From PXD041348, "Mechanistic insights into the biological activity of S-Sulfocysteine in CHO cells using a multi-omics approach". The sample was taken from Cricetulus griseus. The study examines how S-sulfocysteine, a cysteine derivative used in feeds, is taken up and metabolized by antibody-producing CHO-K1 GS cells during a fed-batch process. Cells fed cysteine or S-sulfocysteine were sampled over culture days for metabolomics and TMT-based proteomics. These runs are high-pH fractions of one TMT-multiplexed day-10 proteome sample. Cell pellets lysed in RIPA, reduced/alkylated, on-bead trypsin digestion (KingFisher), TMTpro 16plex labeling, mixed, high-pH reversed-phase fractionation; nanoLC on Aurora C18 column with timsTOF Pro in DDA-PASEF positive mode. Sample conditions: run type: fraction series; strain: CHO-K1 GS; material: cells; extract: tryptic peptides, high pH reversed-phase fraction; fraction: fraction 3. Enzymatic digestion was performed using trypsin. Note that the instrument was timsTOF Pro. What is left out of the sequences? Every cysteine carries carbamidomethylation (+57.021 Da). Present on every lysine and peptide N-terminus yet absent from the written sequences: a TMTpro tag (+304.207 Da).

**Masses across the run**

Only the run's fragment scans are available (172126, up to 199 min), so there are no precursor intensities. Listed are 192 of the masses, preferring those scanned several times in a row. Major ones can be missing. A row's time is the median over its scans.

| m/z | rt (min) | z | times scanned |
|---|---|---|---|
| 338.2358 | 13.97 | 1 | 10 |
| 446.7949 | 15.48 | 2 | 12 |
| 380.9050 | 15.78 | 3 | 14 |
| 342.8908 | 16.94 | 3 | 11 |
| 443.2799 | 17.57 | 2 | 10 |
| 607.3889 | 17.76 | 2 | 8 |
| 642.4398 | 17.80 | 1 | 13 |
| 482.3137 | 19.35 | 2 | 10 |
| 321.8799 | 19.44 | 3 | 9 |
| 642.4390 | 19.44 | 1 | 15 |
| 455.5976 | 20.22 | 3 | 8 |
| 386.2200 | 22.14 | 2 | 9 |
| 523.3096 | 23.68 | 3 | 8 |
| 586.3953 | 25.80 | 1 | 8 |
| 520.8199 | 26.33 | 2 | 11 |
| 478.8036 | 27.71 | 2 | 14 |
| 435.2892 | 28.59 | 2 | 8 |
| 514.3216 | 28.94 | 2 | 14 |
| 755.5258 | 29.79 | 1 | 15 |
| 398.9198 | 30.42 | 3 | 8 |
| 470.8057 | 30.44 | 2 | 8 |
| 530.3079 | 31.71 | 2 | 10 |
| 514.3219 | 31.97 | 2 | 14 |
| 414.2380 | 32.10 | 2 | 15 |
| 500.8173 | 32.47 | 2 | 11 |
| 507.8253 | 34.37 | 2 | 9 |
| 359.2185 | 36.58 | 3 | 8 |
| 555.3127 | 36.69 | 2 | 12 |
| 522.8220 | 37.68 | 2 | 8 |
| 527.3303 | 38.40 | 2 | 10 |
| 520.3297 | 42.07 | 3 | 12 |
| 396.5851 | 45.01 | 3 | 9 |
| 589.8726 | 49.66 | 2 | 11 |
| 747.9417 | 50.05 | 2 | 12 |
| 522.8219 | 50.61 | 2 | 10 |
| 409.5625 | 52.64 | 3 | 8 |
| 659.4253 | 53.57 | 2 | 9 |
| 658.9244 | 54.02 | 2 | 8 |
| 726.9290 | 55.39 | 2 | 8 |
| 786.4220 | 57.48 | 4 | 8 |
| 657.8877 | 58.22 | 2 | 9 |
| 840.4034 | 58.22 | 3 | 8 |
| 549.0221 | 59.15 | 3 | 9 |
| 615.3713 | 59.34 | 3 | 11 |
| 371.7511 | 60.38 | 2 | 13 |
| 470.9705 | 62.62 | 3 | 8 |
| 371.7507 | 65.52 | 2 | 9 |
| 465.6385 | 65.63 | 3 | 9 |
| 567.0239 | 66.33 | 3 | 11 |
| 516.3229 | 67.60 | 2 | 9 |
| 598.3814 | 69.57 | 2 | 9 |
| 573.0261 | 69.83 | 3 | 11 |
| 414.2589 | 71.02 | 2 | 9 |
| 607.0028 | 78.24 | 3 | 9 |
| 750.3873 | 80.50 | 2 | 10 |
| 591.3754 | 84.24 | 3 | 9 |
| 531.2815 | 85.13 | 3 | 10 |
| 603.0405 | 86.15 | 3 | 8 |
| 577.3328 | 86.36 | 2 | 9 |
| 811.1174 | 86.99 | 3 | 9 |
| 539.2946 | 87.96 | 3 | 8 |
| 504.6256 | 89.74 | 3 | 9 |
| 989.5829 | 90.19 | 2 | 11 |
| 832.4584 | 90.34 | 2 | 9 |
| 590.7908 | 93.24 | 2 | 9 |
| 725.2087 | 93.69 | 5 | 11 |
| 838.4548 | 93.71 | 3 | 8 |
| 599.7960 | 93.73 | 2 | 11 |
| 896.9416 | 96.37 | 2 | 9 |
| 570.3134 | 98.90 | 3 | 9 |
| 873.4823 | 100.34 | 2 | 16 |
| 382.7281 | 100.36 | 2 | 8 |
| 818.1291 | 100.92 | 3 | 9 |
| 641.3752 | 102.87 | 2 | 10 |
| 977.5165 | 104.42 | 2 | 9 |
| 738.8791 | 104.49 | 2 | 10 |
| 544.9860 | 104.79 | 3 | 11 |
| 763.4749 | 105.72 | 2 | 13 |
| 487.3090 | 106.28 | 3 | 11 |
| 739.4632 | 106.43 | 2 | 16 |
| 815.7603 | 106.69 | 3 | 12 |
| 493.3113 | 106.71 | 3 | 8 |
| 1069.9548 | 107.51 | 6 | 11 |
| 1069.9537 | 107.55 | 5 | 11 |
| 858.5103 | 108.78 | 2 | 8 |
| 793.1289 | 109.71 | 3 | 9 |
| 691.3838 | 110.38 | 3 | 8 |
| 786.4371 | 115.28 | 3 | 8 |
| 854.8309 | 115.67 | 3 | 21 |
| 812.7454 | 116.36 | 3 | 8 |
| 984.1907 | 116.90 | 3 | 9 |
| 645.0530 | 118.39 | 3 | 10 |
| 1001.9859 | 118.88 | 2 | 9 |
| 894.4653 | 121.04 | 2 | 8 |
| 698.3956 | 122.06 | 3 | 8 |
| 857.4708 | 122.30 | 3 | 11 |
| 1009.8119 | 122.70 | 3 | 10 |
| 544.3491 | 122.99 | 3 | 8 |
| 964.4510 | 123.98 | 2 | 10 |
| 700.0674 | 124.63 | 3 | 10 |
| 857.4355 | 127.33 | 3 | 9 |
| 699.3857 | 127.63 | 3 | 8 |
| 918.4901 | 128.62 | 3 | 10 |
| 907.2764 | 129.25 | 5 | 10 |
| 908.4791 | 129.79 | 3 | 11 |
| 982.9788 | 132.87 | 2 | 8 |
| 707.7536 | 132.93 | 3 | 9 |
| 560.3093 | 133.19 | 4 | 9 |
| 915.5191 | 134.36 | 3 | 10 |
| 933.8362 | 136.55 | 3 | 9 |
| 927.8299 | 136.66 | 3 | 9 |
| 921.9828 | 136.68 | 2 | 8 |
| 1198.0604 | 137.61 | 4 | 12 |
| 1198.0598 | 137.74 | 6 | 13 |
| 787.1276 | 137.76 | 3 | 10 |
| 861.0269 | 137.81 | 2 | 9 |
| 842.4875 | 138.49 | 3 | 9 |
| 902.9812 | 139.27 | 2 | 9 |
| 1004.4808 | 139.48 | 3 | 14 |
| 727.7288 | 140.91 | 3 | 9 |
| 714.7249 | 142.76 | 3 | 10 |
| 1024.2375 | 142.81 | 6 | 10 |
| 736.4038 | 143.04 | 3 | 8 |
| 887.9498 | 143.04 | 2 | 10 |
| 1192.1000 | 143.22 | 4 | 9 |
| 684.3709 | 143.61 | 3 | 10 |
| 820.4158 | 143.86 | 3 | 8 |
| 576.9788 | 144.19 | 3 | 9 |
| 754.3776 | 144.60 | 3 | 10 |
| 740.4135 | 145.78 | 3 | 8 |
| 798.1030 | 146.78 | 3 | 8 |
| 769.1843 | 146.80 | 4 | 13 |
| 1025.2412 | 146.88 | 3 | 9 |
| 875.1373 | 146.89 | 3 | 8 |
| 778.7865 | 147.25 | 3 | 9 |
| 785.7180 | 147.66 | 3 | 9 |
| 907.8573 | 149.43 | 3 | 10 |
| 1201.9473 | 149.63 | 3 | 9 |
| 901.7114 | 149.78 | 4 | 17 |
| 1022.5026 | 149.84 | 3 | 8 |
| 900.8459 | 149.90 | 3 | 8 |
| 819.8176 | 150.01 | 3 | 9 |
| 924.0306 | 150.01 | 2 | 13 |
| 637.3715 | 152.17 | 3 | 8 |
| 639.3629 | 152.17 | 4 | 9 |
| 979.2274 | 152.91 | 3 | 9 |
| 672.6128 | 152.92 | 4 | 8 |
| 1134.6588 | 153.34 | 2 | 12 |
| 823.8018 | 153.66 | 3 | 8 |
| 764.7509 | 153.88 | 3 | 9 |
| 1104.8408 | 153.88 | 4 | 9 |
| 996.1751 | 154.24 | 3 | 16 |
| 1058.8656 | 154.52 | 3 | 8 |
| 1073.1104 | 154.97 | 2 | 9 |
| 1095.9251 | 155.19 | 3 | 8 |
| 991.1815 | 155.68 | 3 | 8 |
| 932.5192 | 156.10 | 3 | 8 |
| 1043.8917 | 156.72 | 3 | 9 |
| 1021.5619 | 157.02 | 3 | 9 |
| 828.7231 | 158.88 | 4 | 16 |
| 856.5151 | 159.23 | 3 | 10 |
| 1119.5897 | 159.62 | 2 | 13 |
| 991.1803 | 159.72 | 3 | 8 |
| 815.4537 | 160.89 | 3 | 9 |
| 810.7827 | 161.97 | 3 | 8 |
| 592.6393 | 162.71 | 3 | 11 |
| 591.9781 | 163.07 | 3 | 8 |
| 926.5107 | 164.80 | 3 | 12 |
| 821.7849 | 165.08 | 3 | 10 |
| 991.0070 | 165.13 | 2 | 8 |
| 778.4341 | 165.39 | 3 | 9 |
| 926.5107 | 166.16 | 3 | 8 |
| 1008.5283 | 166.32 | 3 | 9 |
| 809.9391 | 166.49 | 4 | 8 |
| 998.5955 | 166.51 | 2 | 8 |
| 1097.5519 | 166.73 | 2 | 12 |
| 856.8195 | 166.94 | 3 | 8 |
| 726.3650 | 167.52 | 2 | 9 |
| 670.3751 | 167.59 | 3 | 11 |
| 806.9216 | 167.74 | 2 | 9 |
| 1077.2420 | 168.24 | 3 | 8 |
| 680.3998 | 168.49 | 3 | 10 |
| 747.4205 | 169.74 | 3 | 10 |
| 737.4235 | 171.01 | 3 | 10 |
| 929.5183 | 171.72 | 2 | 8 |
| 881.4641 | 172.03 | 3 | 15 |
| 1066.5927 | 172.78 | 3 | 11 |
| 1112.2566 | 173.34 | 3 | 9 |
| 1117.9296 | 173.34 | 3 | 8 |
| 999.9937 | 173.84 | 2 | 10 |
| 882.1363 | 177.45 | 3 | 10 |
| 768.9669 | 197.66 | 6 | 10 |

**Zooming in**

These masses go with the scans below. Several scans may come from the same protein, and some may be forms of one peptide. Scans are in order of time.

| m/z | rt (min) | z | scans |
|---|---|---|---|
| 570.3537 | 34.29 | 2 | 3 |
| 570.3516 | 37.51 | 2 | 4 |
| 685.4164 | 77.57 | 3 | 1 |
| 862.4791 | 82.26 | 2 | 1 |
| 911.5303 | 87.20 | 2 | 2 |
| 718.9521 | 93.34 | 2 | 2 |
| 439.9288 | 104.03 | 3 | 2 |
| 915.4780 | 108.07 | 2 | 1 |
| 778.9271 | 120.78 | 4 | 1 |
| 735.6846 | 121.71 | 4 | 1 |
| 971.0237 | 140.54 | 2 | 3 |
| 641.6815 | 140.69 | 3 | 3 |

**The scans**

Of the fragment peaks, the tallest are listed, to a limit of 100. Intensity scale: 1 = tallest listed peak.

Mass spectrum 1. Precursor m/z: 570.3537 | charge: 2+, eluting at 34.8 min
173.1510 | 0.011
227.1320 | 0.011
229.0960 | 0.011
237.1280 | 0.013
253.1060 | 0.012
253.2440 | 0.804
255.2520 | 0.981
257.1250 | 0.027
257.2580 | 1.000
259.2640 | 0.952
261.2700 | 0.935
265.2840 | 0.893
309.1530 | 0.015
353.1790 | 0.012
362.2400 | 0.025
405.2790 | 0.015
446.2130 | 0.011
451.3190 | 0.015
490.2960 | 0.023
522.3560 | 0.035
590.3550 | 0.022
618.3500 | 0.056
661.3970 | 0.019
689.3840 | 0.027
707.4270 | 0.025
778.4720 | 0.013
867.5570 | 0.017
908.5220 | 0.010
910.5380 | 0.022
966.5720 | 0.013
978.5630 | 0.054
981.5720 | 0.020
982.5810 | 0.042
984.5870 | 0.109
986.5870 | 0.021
Peak identities: 451.3190 = y1, 522.3560 = y2, 707.4270 = y5, 778.4720 = y6, 362.2400 = b1, 490.2960 = b3, 618.3500 = b5, 689.3840 = b6, 405.2790 = a2, 590.3550 = a5, 661.3970 = a6
Interpretation: GAGGAAK
Assignment confidence: probable

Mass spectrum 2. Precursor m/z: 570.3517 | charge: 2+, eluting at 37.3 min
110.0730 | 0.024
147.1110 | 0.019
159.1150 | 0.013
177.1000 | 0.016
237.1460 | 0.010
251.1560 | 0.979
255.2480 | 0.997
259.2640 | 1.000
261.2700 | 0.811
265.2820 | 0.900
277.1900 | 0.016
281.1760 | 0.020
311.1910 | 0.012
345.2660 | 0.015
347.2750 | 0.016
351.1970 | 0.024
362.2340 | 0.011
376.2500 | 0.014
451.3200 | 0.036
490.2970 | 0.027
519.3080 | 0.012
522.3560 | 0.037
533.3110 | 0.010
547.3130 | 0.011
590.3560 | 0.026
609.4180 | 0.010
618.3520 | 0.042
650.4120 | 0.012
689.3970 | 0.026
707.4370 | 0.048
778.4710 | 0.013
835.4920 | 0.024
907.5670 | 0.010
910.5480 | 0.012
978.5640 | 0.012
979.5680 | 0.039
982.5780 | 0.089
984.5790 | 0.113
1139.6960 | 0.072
Same precursor as scan 1, but 2 min later. The peaks in common include scan 1's b1, b3, b5, b6, y1, y2, y5 and y6.
Peak identities: 451.3200 = y1, 522.3560 = y2, 650.4120 = y4, 707.4370 = y5, 778.4710 = y6, 362.2340 = b1, 490.2970 = b3, 547.3130 = b4, 618.3520 = b5, 689.3970 = b6, 590.3560 = a5, 1139.6960 = prec
Interpretation: GAGGAAK
Assignment confidence: probable

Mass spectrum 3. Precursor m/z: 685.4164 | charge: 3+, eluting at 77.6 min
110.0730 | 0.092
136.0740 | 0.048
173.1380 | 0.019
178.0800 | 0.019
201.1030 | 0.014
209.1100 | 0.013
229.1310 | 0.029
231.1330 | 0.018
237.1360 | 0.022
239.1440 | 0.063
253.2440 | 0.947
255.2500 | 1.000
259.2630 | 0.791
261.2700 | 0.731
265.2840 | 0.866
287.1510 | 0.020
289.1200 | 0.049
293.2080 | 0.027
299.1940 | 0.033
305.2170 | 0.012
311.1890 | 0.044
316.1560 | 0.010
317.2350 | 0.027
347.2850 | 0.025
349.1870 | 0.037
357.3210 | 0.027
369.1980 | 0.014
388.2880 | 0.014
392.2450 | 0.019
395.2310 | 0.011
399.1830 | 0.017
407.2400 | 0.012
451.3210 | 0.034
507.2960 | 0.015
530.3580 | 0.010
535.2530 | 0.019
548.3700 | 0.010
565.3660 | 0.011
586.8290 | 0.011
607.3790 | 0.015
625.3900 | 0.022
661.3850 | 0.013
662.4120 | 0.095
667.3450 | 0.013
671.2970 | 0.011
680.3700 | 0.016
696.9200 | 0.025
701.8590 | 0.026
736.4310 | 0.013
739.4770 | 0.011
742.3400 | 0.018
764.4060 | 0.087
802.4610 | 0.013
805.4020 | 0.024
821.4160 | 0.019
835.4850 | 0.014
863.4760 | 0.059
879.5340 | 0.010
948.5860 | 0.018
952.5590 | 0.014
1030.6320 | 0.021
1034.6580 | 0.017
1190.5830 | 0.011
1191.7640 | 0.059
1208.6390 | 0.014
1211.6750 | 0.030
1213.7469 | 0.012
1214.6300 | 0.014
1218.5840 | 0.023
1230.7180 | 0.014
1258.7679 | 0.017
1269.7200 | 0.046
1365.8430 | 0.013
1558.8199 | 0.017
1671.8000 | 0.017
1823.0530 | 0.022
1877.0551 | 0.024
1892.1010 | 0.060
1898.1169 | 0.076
Peak identities: 451.3210 = y1, 565.3660 = y2, 662.4120 = y3, 1191.7640 = y5, 392.2450 = b1, 764.4060 = b5, 863.4760 = b6, 696.9200 = b8 2+, 802.4610 = b10 2+, 736.4310 = b9-H2O 2+, 835.4850 = a6
Interpretation: SGSVEVPKPNK
Assignment confidence: probable

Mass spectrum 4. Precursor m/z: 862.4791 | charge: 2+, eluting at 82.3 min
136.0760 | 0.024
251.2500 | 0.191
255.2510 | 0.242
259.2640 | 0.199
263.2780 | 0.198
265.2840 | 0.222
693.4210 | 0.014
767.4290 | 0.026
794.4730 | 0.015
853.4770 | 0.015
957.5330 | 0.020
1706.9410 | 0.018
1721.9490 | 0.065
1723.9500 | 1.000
Peak identities: 693.4210 = y4, 794.4730 = y5, 957.5330 = y6, 767.4290 = b4, 853.4770 = prec-H2O 2+, 1723.9500 = prec, 136.0760 = immonium Y
Interpretation: GEYIYTGNAK
Assignment confidence: probable

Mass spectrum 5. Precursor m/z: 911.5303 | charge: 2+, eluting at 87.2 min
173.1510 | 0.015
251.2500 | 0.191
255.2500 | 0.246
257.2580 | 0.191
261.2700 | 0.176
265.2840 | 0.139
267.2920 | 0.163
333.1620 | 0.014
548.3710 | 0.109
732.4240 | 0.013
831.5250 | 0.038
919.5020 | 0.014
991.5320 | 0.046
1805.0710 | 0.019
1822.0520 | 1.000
Peak identities: 548.3710 = y2, 831.5250 = y5, 732.4240 = b5, 991.5320 = b8, 1822.0520 = prec
Interpretation: GLGAESTAPSVPK
Assignment confidence: probable

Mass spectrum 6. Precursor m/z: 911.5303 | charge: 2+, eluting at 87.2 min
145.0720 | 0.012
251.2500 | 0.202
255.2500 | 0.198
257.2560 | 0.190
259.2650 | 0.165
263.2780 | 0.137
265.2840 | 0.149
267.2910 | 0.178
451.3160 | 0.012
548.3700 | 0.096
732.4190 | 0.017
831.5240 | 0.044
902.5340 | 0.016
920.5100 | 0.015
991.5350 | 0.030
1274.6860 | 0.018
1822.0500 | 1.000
The same precursor as scan 5 and at about the same time. Recurring here: that scan's b5, b8, y2 and y5.
Peak identities: 451.3160 = y1, 548.3700 = y2, 831.5240 = y5, 732.4190 = b5, 991.5350 = b8, 1274.6860 = b11, 1822.0500 = prec
Interpretation: GLGAESTAPSVPK
Assignment confidence: probable

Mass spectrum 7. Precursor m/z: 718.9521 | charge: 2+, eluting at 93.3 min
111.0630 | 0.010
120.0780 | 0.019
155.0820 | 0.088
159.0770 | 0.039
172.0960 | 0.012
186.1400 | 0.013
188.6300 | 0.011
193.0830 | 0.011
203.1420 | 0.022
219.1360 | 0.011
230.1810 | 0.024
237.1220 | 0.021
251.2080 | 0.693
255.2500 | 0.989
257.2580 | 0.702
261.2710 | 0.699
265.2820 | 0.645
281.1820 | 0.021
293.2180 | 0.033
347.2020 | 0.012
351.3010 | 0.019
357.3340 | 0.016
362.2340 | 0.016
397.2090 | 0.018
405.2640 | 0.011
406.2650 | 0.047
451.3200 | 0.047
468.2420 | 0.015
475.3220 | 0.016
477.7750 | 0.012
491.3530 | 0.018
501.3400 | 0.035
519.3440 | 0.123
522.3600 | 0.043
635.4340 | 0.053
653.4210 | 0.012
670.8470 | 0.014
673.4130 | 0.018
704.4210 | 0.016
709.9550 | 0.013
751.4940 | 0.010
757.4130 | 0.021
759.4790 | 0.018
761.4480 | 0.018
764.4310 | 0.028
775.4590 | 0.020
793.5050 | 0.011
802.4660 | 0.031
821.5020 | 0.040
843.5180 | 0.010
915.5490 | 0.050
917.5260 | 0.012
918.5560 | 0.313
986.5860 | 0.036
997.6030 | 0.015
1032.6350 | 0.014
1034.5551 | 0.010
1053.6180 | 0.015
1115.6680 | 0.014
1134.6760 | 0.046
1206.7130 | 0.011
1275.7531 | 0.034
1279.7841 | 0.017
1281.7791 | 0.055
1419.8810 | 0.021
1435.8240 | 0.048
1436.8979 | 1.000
Peak identities: 451.3200 = y1, 522.3600 = y2, 635.4340 = y3, 821.5020 = y5, 918.5560 = y6, 406.2650 = b1, 519.3440 = b2, 673.4130 = b4, 802.4660 = b5, 915.5490 = b6, 986.5860 = b7, 501.3400 = b2-H2O, 491.3530 = a2, 709.9550 = prec-H2O 2+, 1436.8979 = prec
Interpretation: TLPGELAK
Assignment confidence: probable

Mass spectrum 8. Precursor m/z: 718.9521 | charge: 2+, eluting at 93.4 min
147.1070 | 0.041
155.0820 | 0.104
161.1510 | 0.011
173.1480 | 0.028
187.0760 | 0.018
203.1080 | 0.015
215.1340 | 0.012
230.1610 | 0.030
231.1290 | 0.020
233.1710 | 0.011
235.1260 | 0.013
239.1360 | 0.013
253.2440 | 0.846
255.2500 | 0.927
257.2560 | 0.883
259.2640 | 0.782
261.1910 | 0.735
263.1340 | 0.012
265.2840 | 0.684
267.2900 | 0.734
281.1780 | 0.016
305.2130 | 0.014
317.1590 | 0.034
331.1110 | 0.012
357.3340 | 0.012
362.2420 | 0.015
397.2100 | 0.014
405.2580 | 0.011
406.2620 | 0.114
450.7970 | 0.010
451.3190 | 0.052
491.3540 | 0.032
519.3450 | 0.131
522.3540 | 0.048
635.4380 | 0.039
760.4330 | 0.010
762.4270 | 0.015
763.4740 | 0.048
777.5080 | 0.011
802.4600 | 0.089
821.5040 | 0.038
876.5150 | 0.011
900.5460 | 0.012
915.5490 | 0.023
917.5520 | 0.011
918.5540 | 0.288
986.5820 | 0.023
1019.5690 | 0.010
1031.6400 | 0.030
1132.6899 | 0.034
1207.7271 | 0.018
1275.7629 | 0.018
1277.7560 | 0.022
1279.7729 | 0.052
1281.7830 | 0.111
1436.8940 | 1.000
The same precursor as scan 7 and at about the same time. Shared peaks include scan 7's b5, b6, b7, y1, y2, y3, y5 and y6.
Peak identities: 451.3190 = y1, 522.3540 = y2, 635.4380 = y3, 821.5040 = y5, 918.5540 = y6, 1031.6400 = y7, 406.2620 = b1, 519.3450 = b2, 802.4600 = b5, 915.5490 = b6, 986.5820 = b7, 900.5460 = y6-H2O, 491.3540 = a2, 1436.8940 = prec, 305.2130 = cleaved tag
Interpretation: TLPGELAK
Assignment confidence: probable

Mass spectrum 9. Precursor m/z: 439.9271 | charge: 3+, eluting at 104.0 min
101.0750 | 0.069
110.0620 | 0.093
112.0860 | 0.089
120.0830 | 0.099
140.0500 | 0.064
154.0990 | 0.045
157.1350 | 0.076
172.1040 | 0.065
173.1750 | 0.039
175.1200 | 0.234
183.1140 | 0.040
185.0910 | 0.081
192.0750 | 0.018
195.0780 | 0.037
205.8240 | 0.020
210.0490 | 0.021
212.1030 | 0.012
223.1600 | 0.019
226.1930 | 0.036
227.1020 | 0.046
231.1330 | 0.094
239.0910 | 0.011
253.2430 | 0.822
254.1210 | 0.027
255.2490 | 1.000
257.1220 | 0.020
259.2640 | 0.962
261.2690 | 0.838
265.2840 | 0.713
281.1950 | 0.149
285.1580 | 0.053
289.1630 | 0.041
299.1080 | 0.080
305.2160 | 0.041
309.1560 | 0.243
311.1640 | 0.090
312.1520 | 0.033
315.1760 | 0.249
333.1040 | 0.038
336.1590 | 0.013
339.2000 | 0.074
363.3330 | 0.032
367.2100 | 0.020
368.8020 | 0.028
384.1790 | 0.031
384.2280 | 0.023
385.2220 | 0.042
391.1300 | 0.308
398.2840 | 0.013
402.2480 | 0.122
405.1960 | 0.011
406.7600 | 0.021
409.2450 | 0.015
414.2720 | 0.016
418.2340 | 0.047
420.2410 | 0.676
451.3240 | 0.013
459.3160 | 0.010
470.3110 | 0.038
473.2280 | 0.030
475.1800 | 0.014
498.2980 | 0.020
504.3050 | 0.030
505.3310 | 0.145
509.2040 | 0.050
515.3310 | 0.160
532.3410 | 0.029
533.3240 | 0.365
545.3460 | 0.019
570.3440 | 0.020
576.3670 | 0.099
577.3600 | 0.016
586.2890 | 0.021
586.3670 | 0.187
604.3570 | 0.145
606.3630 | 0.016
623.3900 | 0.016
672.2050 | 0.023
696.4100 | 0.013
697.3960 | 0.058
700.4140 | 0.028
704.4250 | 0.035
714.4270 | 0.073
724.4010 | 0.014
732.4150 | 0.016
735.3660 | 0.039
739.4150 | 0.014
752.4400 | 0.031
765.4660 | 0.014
Peak identities: 175.1200 = y1, 289.1630 = y2, 402.2480 = y3, 515.3310 = y4, 586.3670 = y5, 714.4270 = y6, 420.2410 = b1, 533.3240 = b2, 604.3570 = b3, 732.4150 = b4, 385.2220 = y3-NH3, 498.2980 = y4-NH3, 697.3960 = y6-NH3, 505.3310 = a2, 576.3670 = a3, 704.4250 = a4, 112.0860 = immonium R-NH3, 305.2160 = cleaved tag
Interpretation: DLAQALINR
Assignment confidence: probable

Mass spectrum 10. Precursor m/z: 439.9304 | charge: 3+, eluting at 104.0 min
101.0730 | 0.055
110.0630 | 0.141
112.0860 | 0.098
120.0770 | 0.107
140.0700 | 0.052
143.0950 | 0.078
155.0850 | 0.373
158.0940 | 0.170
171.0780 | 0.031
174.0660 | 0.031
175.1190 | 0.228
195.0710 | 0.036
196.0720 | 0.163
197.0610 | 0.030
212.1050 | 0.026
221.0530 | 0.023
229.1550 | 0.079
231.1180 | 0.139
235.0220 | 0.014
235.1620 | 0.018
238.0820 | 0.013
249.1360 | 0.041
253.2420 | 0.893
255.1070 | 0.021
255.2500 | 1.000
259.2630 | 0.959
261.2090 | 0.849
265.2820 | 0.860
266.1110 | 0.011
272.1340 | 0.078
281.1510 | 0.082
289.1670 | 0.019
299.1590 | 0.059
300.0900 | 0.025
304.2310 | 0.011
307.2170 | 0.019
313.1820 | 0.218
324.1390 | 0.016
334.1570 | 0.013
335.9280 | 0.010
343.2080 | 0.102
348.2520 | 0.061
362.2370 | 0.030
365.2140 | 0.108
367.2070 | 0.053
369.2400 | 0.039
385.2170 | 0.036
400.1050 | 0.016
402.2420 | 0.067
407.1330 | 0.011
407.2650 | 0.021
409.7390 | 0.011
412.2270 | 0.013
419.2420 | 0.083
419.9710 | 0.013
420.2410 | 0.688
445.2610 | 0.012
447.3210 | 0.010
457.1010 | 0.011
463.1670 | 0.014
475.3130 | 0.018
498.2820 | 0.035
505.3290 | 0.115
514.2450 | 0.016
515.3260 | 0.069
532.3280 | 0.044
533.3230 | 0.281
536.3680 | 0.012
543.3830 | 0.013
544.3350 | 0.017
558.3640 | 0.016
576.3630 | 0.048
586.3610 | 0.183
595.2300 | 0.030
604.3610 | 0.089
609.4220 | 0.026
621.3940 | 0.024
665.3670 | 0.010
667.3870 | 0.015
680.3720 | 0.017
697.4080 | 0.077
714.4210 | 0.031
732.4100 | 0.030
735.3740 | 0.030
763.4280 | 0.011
Same precursor as scan 9 and at about the same time. The peaks in common include that scan's b3, b4, y1, y2, y3, y4, y5 and y6.
Peak identities: 175.1190 = y1, 289.1670 = y2, 402.2420 = y3, 515.3260 = y4, 586.3610 = y5, 714.4210 = y6, 420.2410 = b1, 533.3230 = b2, 604.3610 = b3, 732.4100 = b4, 158.0940 = y1-NH3, 272.1340 = y2-NH3, 385.2170 = y3-NH3, 697.4080 = y6-NH3, 505.3290 = a2, 576.3630 = a3, 112.0860 = immonium R-NH3
Interpretation: DLAQALINR
Assignment confidence: confident

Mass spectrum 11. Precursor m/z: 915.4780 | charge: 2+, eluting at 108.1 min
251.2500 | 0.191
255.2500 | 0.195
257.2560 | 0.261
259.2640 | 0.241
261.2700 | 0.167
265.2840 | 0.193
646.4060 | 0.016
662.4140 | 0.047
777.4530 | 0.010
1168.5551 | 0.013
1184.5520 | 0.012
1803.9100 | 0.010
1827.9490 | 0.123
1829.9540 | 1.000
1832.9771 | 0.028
Peak identities: 662.4140 = y4, 1184.5520 = y8, 646.4060 = b3, 777.4530 = b4, 1168.5551 = b7, 1829.9540 = prec
Interpretation: ILDMCCAPGGK
Assignment confidence: probable

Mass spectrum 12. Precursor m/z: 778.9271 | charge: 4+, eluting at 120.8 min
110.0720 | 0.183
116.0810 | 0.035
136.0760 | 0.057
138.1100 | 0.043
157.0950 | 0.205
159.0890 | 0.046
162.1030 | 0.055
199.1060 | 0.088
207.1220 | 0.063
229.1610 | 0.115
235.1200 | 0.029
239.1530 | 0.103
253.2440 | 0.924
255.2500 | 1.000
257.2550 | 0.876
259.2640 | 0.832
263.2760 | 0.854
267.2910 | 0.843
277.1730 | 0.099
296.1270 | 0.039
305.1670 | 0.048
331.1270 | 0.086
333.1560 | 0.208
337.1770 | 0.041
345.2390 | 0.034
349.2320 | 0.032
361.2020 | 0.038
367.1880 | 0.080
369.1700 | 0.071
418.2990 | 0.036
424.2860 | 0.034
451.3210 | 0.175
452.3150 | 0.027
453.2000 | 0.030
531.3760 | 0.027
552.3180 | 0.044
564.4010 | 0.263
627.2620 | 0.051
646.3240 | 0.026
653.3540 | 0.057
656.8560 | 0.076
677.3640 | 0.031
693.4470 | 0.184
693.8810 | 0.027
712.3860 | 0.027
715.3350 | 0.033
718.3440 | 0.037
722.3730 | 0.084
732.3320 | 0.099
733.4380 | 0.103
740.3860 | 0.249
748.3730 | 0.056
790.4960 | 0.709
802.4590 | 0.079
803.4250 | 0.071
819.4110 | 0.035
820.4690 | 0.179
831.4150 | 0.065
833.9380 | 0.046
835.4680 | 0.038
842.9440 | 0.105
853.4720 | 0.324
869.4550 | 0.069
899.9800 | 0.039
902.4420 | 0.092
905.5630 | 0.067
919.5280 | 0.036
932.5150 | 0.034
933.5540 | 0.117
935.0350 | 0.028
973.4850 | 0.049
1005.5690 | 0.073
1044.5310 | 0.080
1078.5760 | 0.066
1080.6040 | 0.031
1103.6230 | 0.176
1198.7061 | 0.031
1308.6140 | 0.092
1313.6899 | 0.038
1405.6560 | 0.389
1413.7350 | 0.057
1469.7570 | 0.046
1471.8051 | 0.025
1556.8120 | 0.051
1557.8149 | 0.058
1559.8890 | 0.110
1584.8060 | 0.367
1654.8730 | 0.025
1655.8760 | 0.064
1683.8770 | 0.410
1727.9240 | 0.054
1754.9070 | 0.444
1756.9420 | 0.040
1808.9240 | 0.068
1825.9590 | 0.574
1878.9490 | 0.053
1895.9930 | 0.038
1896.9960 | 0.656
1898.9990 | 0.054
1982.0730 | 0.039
Peak identities: 451.3210 = y1, 564.4010 = y2, 693.4470 = y3, 790.4960 = y4, 919.5280 = y5, 1103.6230 = y7, 552.3180 = y7 2+, 653.3540 = b3, 740.3860 = b4, 853.4720 = b5, 1078.5760 = b7, 656.8560 = b9 2+, 1413.7350 = b10, 1584.8060 = b12, 1683.8770 = b13, 1754.9070 = b14, 1825.9590 = b15, 1896.9960 = b16, 1198.7061 = y8-H2O, 722.3730 = b4-H2O, 835.4680 = b5-H2O, 932.5150 = b6-H2O, 833.9380 = b13-NH3 2+, 869.4550 = b14-NH3 2+, 1808.9240 = b15-NH3, 1878.9490 = b16-H2O, 424.2860 = a1, 1556.8120 = a12, 1655.8760 = a13, 110.0720 = immonium H, 1557.8149 = a12 isotope
Interpretation: FSNSIPQPHTGNVAAAIPSEPELK
Assignment confidence: confident

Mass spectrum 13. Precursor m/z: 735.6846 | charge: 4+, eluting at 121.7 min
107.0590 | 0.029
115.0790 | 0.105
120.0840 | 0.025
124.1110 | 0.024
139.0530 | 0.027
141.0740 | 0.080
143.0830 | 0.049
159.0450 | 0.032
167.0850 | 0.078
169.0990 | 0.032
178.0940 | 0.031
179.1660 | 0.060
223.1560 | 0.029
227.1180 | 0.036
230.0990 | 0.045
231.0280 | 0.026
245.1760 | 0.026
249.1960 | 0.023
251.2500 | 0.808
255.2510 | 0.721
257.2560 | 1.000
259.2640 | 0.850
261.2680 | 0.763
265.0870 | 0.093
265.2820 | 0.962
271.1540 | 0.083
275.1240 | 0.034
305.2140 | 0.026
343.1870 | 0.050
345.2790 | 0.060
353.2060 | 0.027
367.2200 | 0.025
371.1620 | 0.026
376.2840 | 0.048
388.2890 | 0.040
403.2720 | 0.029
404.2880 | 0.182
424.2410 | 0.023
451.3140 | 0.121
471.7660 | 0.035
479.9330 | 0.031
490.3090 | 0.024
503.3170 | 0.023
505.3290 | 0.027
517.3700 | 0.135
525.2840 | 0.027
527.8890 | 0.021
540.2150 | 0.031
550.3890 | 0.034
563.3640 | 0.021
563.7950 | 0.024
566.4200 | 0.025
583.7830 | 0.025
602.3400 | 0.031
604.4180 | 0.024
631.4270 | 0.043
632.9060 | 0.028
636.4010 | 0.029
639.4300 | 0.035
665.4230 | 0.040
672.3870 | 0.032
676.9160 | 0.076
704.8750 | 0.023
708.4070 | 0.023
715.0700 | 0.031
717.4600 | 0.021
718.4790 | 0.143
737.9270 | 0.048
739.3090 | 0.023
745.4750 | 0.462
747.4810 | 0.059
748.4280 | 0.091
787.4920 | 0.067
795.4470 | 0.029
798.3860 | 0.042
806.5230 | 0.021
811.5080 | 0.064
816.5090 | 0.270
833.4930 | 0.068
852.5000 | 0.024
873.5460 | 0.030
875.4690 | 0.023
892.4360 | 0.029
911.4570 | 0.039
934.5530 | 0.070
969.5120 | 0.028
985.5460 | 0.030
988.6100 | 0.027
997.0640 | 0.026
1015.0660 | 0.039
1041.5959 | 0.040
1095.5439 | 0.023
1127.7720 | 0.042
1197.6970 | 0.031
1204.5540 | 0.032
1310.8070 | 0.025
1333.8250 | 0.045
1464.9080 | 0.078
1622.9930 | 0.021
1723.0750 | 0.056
Peak identities: 451.3140 = y1, 550.3890 = y2, 718.4790 = y4, 833.4930 = y5, 676.9160 = y7 2+, 811.5080 = y10 2+, 1723.0750 = y11, 404.2880 = b1, 517.3700 = b2, 745.4750 = b4, 816.5090 = b5, 376.2840 = a1, 305.2140 = cleaved tag
Interpretation: VLLDAPCSGTGVISKDPAVK
Assignment confidence: confident

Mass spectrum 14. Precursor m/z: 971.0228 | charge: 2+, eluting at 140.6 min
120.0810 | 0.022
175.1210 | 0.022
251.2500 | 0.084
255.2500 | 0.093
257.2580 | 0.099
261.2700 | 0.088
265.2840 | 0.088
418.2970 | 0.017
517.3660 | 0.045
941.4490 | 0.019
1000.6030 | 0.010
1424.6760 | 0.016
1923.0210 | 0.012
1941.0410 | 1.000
Peak identities: 175.1210 = y1, 941.4490 = y8, 1424.6760 = y13, 418.2970 = b1, 517.3660 = b2, 1000.6030 = b7, 1941.0410 = prec, 120.0810 = immonium F
Interpretation: LVPTGLDFGQEGFTR
Assignment confidence: probable

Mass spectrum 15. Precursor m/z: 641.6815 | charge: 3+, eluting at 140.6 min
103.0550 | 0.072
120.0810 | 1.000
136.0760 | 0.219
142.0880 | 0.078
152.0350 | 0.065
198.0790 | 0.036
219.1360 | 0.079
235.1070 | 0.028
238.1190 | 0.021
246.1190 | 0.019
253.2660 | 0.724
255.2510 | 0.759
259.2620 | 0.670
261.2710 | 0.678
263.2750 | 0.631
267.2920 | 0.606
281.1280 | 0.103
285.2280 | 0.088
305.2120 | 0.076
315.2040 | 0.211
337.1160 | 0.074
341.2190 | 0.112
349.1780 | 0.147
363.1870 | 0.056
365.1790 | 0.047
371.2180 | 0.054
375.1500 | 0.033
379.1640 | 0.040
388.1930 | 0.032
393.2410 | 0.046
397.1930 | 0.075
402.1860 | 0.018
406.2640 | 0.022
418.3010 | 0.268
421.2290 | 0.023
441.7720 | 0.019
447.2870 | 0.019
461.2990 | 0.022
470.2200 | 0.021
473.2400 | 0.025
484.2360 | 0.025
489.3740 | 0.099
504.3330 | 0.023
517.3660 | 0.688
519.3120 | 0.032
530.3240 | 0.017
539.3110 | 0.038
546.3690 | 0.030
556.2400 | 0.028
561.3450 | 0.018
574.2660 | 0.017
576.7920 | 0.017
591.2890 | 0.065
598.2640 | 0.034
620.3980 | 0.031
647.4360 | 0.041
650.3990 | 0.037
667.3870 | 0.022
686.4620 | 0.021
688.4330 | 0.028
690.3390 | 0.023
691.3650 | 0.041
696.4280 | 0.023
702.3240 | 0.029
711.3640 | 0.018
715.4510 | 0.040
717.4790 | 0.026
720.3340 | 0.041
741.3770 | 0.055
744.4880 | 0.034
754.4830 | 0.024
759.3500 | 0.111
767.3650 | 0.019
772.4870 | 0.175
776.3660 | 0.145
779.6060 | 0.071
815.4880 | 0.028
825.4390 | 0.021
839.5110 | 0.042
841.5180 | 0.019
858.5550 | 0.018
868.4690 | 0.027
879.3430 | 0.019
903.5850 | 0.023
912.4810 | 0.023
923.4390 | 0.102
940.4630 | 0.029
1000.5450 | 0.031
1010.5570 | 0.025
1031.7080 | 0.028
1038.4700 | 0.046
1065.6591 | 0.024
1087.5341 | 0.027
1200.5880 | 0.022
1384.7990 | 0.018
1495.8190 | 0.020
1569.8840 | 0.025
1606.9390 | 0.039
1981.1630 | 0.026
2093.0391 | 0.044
Against scan 14, the neutral mass is about 18.01 Da lighter. The peaks in common include that scan's b1 and b2. Shifted by that mass: scan 14's y8 to 923.4390.
Peak identities: 591.2890 = y5, 776.3660 = y7, 923.4390 = y8, 1038.4700 = y9, 418.3010 = b1, 517.3660 = b2, 772.4870 = b5, 388.1930 = y3-NH3, 574.2660 = y5-NH3, 702.3240 = y6-NH3, 759.3500 = y7-NH3, 754.4830 = b5-H2O, 489.3740 = a2, 120.0810 = immonium F, 305.2120 = cleaved tag
Interpretation: LVPTGLDFGQEGFT[Dehydrated]R
Assignment confidence: likely
Other contenders: LVPTGLDFGQE[Dehydrated]GFTR, unlikely
Too few site-determining ions to place the modification firmly.

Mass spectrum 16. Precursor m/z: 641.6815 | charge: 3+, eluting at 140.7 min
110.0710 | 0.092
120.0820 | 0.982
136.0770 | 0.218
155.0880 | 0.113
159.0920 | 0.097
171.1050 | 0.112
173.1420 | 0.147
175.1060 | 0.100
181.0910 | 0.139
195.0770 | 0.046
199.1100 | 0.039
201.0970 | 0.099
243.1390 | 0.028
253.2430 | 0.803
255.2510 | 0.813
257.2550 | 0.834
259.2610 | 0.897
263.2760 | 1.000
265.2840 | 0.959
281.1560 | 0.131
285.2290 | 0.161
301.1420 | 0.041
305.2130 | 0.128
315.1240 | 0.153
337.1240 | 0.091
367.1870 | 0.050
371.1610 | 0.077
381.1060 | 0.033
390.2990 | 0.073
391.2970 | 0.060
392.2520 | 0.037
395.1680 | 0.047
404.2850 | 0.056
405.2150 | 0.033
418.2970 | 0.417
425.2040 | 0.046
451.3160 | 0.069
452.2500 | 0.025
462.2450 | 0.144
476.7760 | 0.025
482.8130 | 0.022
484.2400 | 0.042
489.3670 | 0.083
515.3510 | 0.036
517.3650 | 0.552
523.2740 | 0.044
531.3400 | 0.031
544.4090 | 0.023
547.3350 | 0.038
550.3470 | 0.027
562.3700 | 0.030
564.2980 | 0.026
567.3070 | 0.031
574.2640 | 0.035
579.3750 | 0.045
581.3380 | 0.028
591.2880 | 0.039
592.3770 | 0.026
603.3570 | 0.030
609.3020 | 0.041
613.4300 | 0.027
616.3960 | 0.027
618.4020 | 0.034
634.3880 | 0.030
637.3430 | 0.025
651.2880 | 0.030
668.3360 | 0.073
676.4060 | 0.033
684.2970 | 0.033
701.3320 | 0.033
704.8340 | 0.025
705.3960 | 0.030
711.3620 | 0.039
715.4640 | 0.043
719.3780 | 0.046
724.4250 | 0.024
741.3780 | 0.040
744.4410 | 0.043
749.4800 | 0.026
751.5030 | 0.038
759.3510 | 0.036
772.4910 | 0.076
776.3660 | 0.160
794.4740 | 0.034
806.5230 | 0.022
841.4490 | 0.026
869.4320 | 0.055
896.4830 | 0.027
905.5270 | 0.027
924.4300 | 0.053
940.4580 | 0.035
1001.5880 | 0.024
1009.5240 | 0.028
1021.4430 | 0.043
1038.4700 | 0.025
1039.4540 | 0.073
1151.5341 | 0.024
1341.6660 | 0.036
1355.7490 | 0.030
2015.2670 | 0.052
Peak identities: 462.2450 = y4, 591.2880 = y5, 776.3660 = y7, 1038.4700 = y9, 1151.5341 = y10, 418.2970 = b1, 517.3650 = b2, 715.4640 = b4, 772.4910 = b5, 574.2640 = y5-NH3, 701.3320 = y6-H2O, 1021.4430 = y9-NH3, 390.2990 = a1, 489.3670 = a2, 484.2400 = int. PTGLD, 120.0820 = immonium F, 305.2130 = cleaved tag
Interpretation: LVPTGLDFGQEGFT[Dehydrated]R
Assignment confidence: probable

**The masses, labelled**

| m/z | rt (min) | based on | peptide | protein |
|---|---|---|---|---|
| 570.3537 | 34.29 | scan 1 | GAGGAAK | Nop2 |
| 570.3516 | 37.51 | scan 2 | GAGGAAK | Nop2 |
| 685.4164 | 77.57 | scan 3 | SGSVEVPKPNK | Nop2 |
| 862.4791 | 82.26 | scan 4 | GEYIYTGNAK | Rbbp5 |
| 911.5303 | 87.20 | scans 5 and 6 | GLGAESTAPSVPK | Nop2 |
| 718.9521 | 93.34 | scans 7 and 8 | TLPGELAK | Nop2 |
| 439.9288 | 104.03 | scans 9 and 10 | DLAQALINR | Nop2 |
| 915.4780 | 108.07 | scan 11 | ILDMCCAPGGK | Nop2 |
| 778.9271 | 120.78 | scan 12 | FSNSIPQPHTGNVAAAIPSEPELK | Nop2 |
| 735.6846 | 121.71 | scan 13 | VLLDAPCSGTGVISKDPAVK | Nop2 |
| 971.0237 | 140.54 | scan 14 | LVPTGLDFGQEGFTR | Nop2 |
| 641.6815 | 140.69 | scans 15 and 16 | LVPTGLDFGQEGFT[Dehydrated]R | Nop2 |

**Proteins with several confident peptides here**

- Scans 1, 2, 3, 5, 6, 7, 8, 9, 10, 11, 12, 13, 14, 15 and 16: 9 peptides of Nucleolar protein 1 (Nop2, G3GUM9). These scans cover residues 57-67, 73-80, 305-313, 370-380, 439-458, 521-535, 569-592, 608-614 and 638-650 of its 790 residues.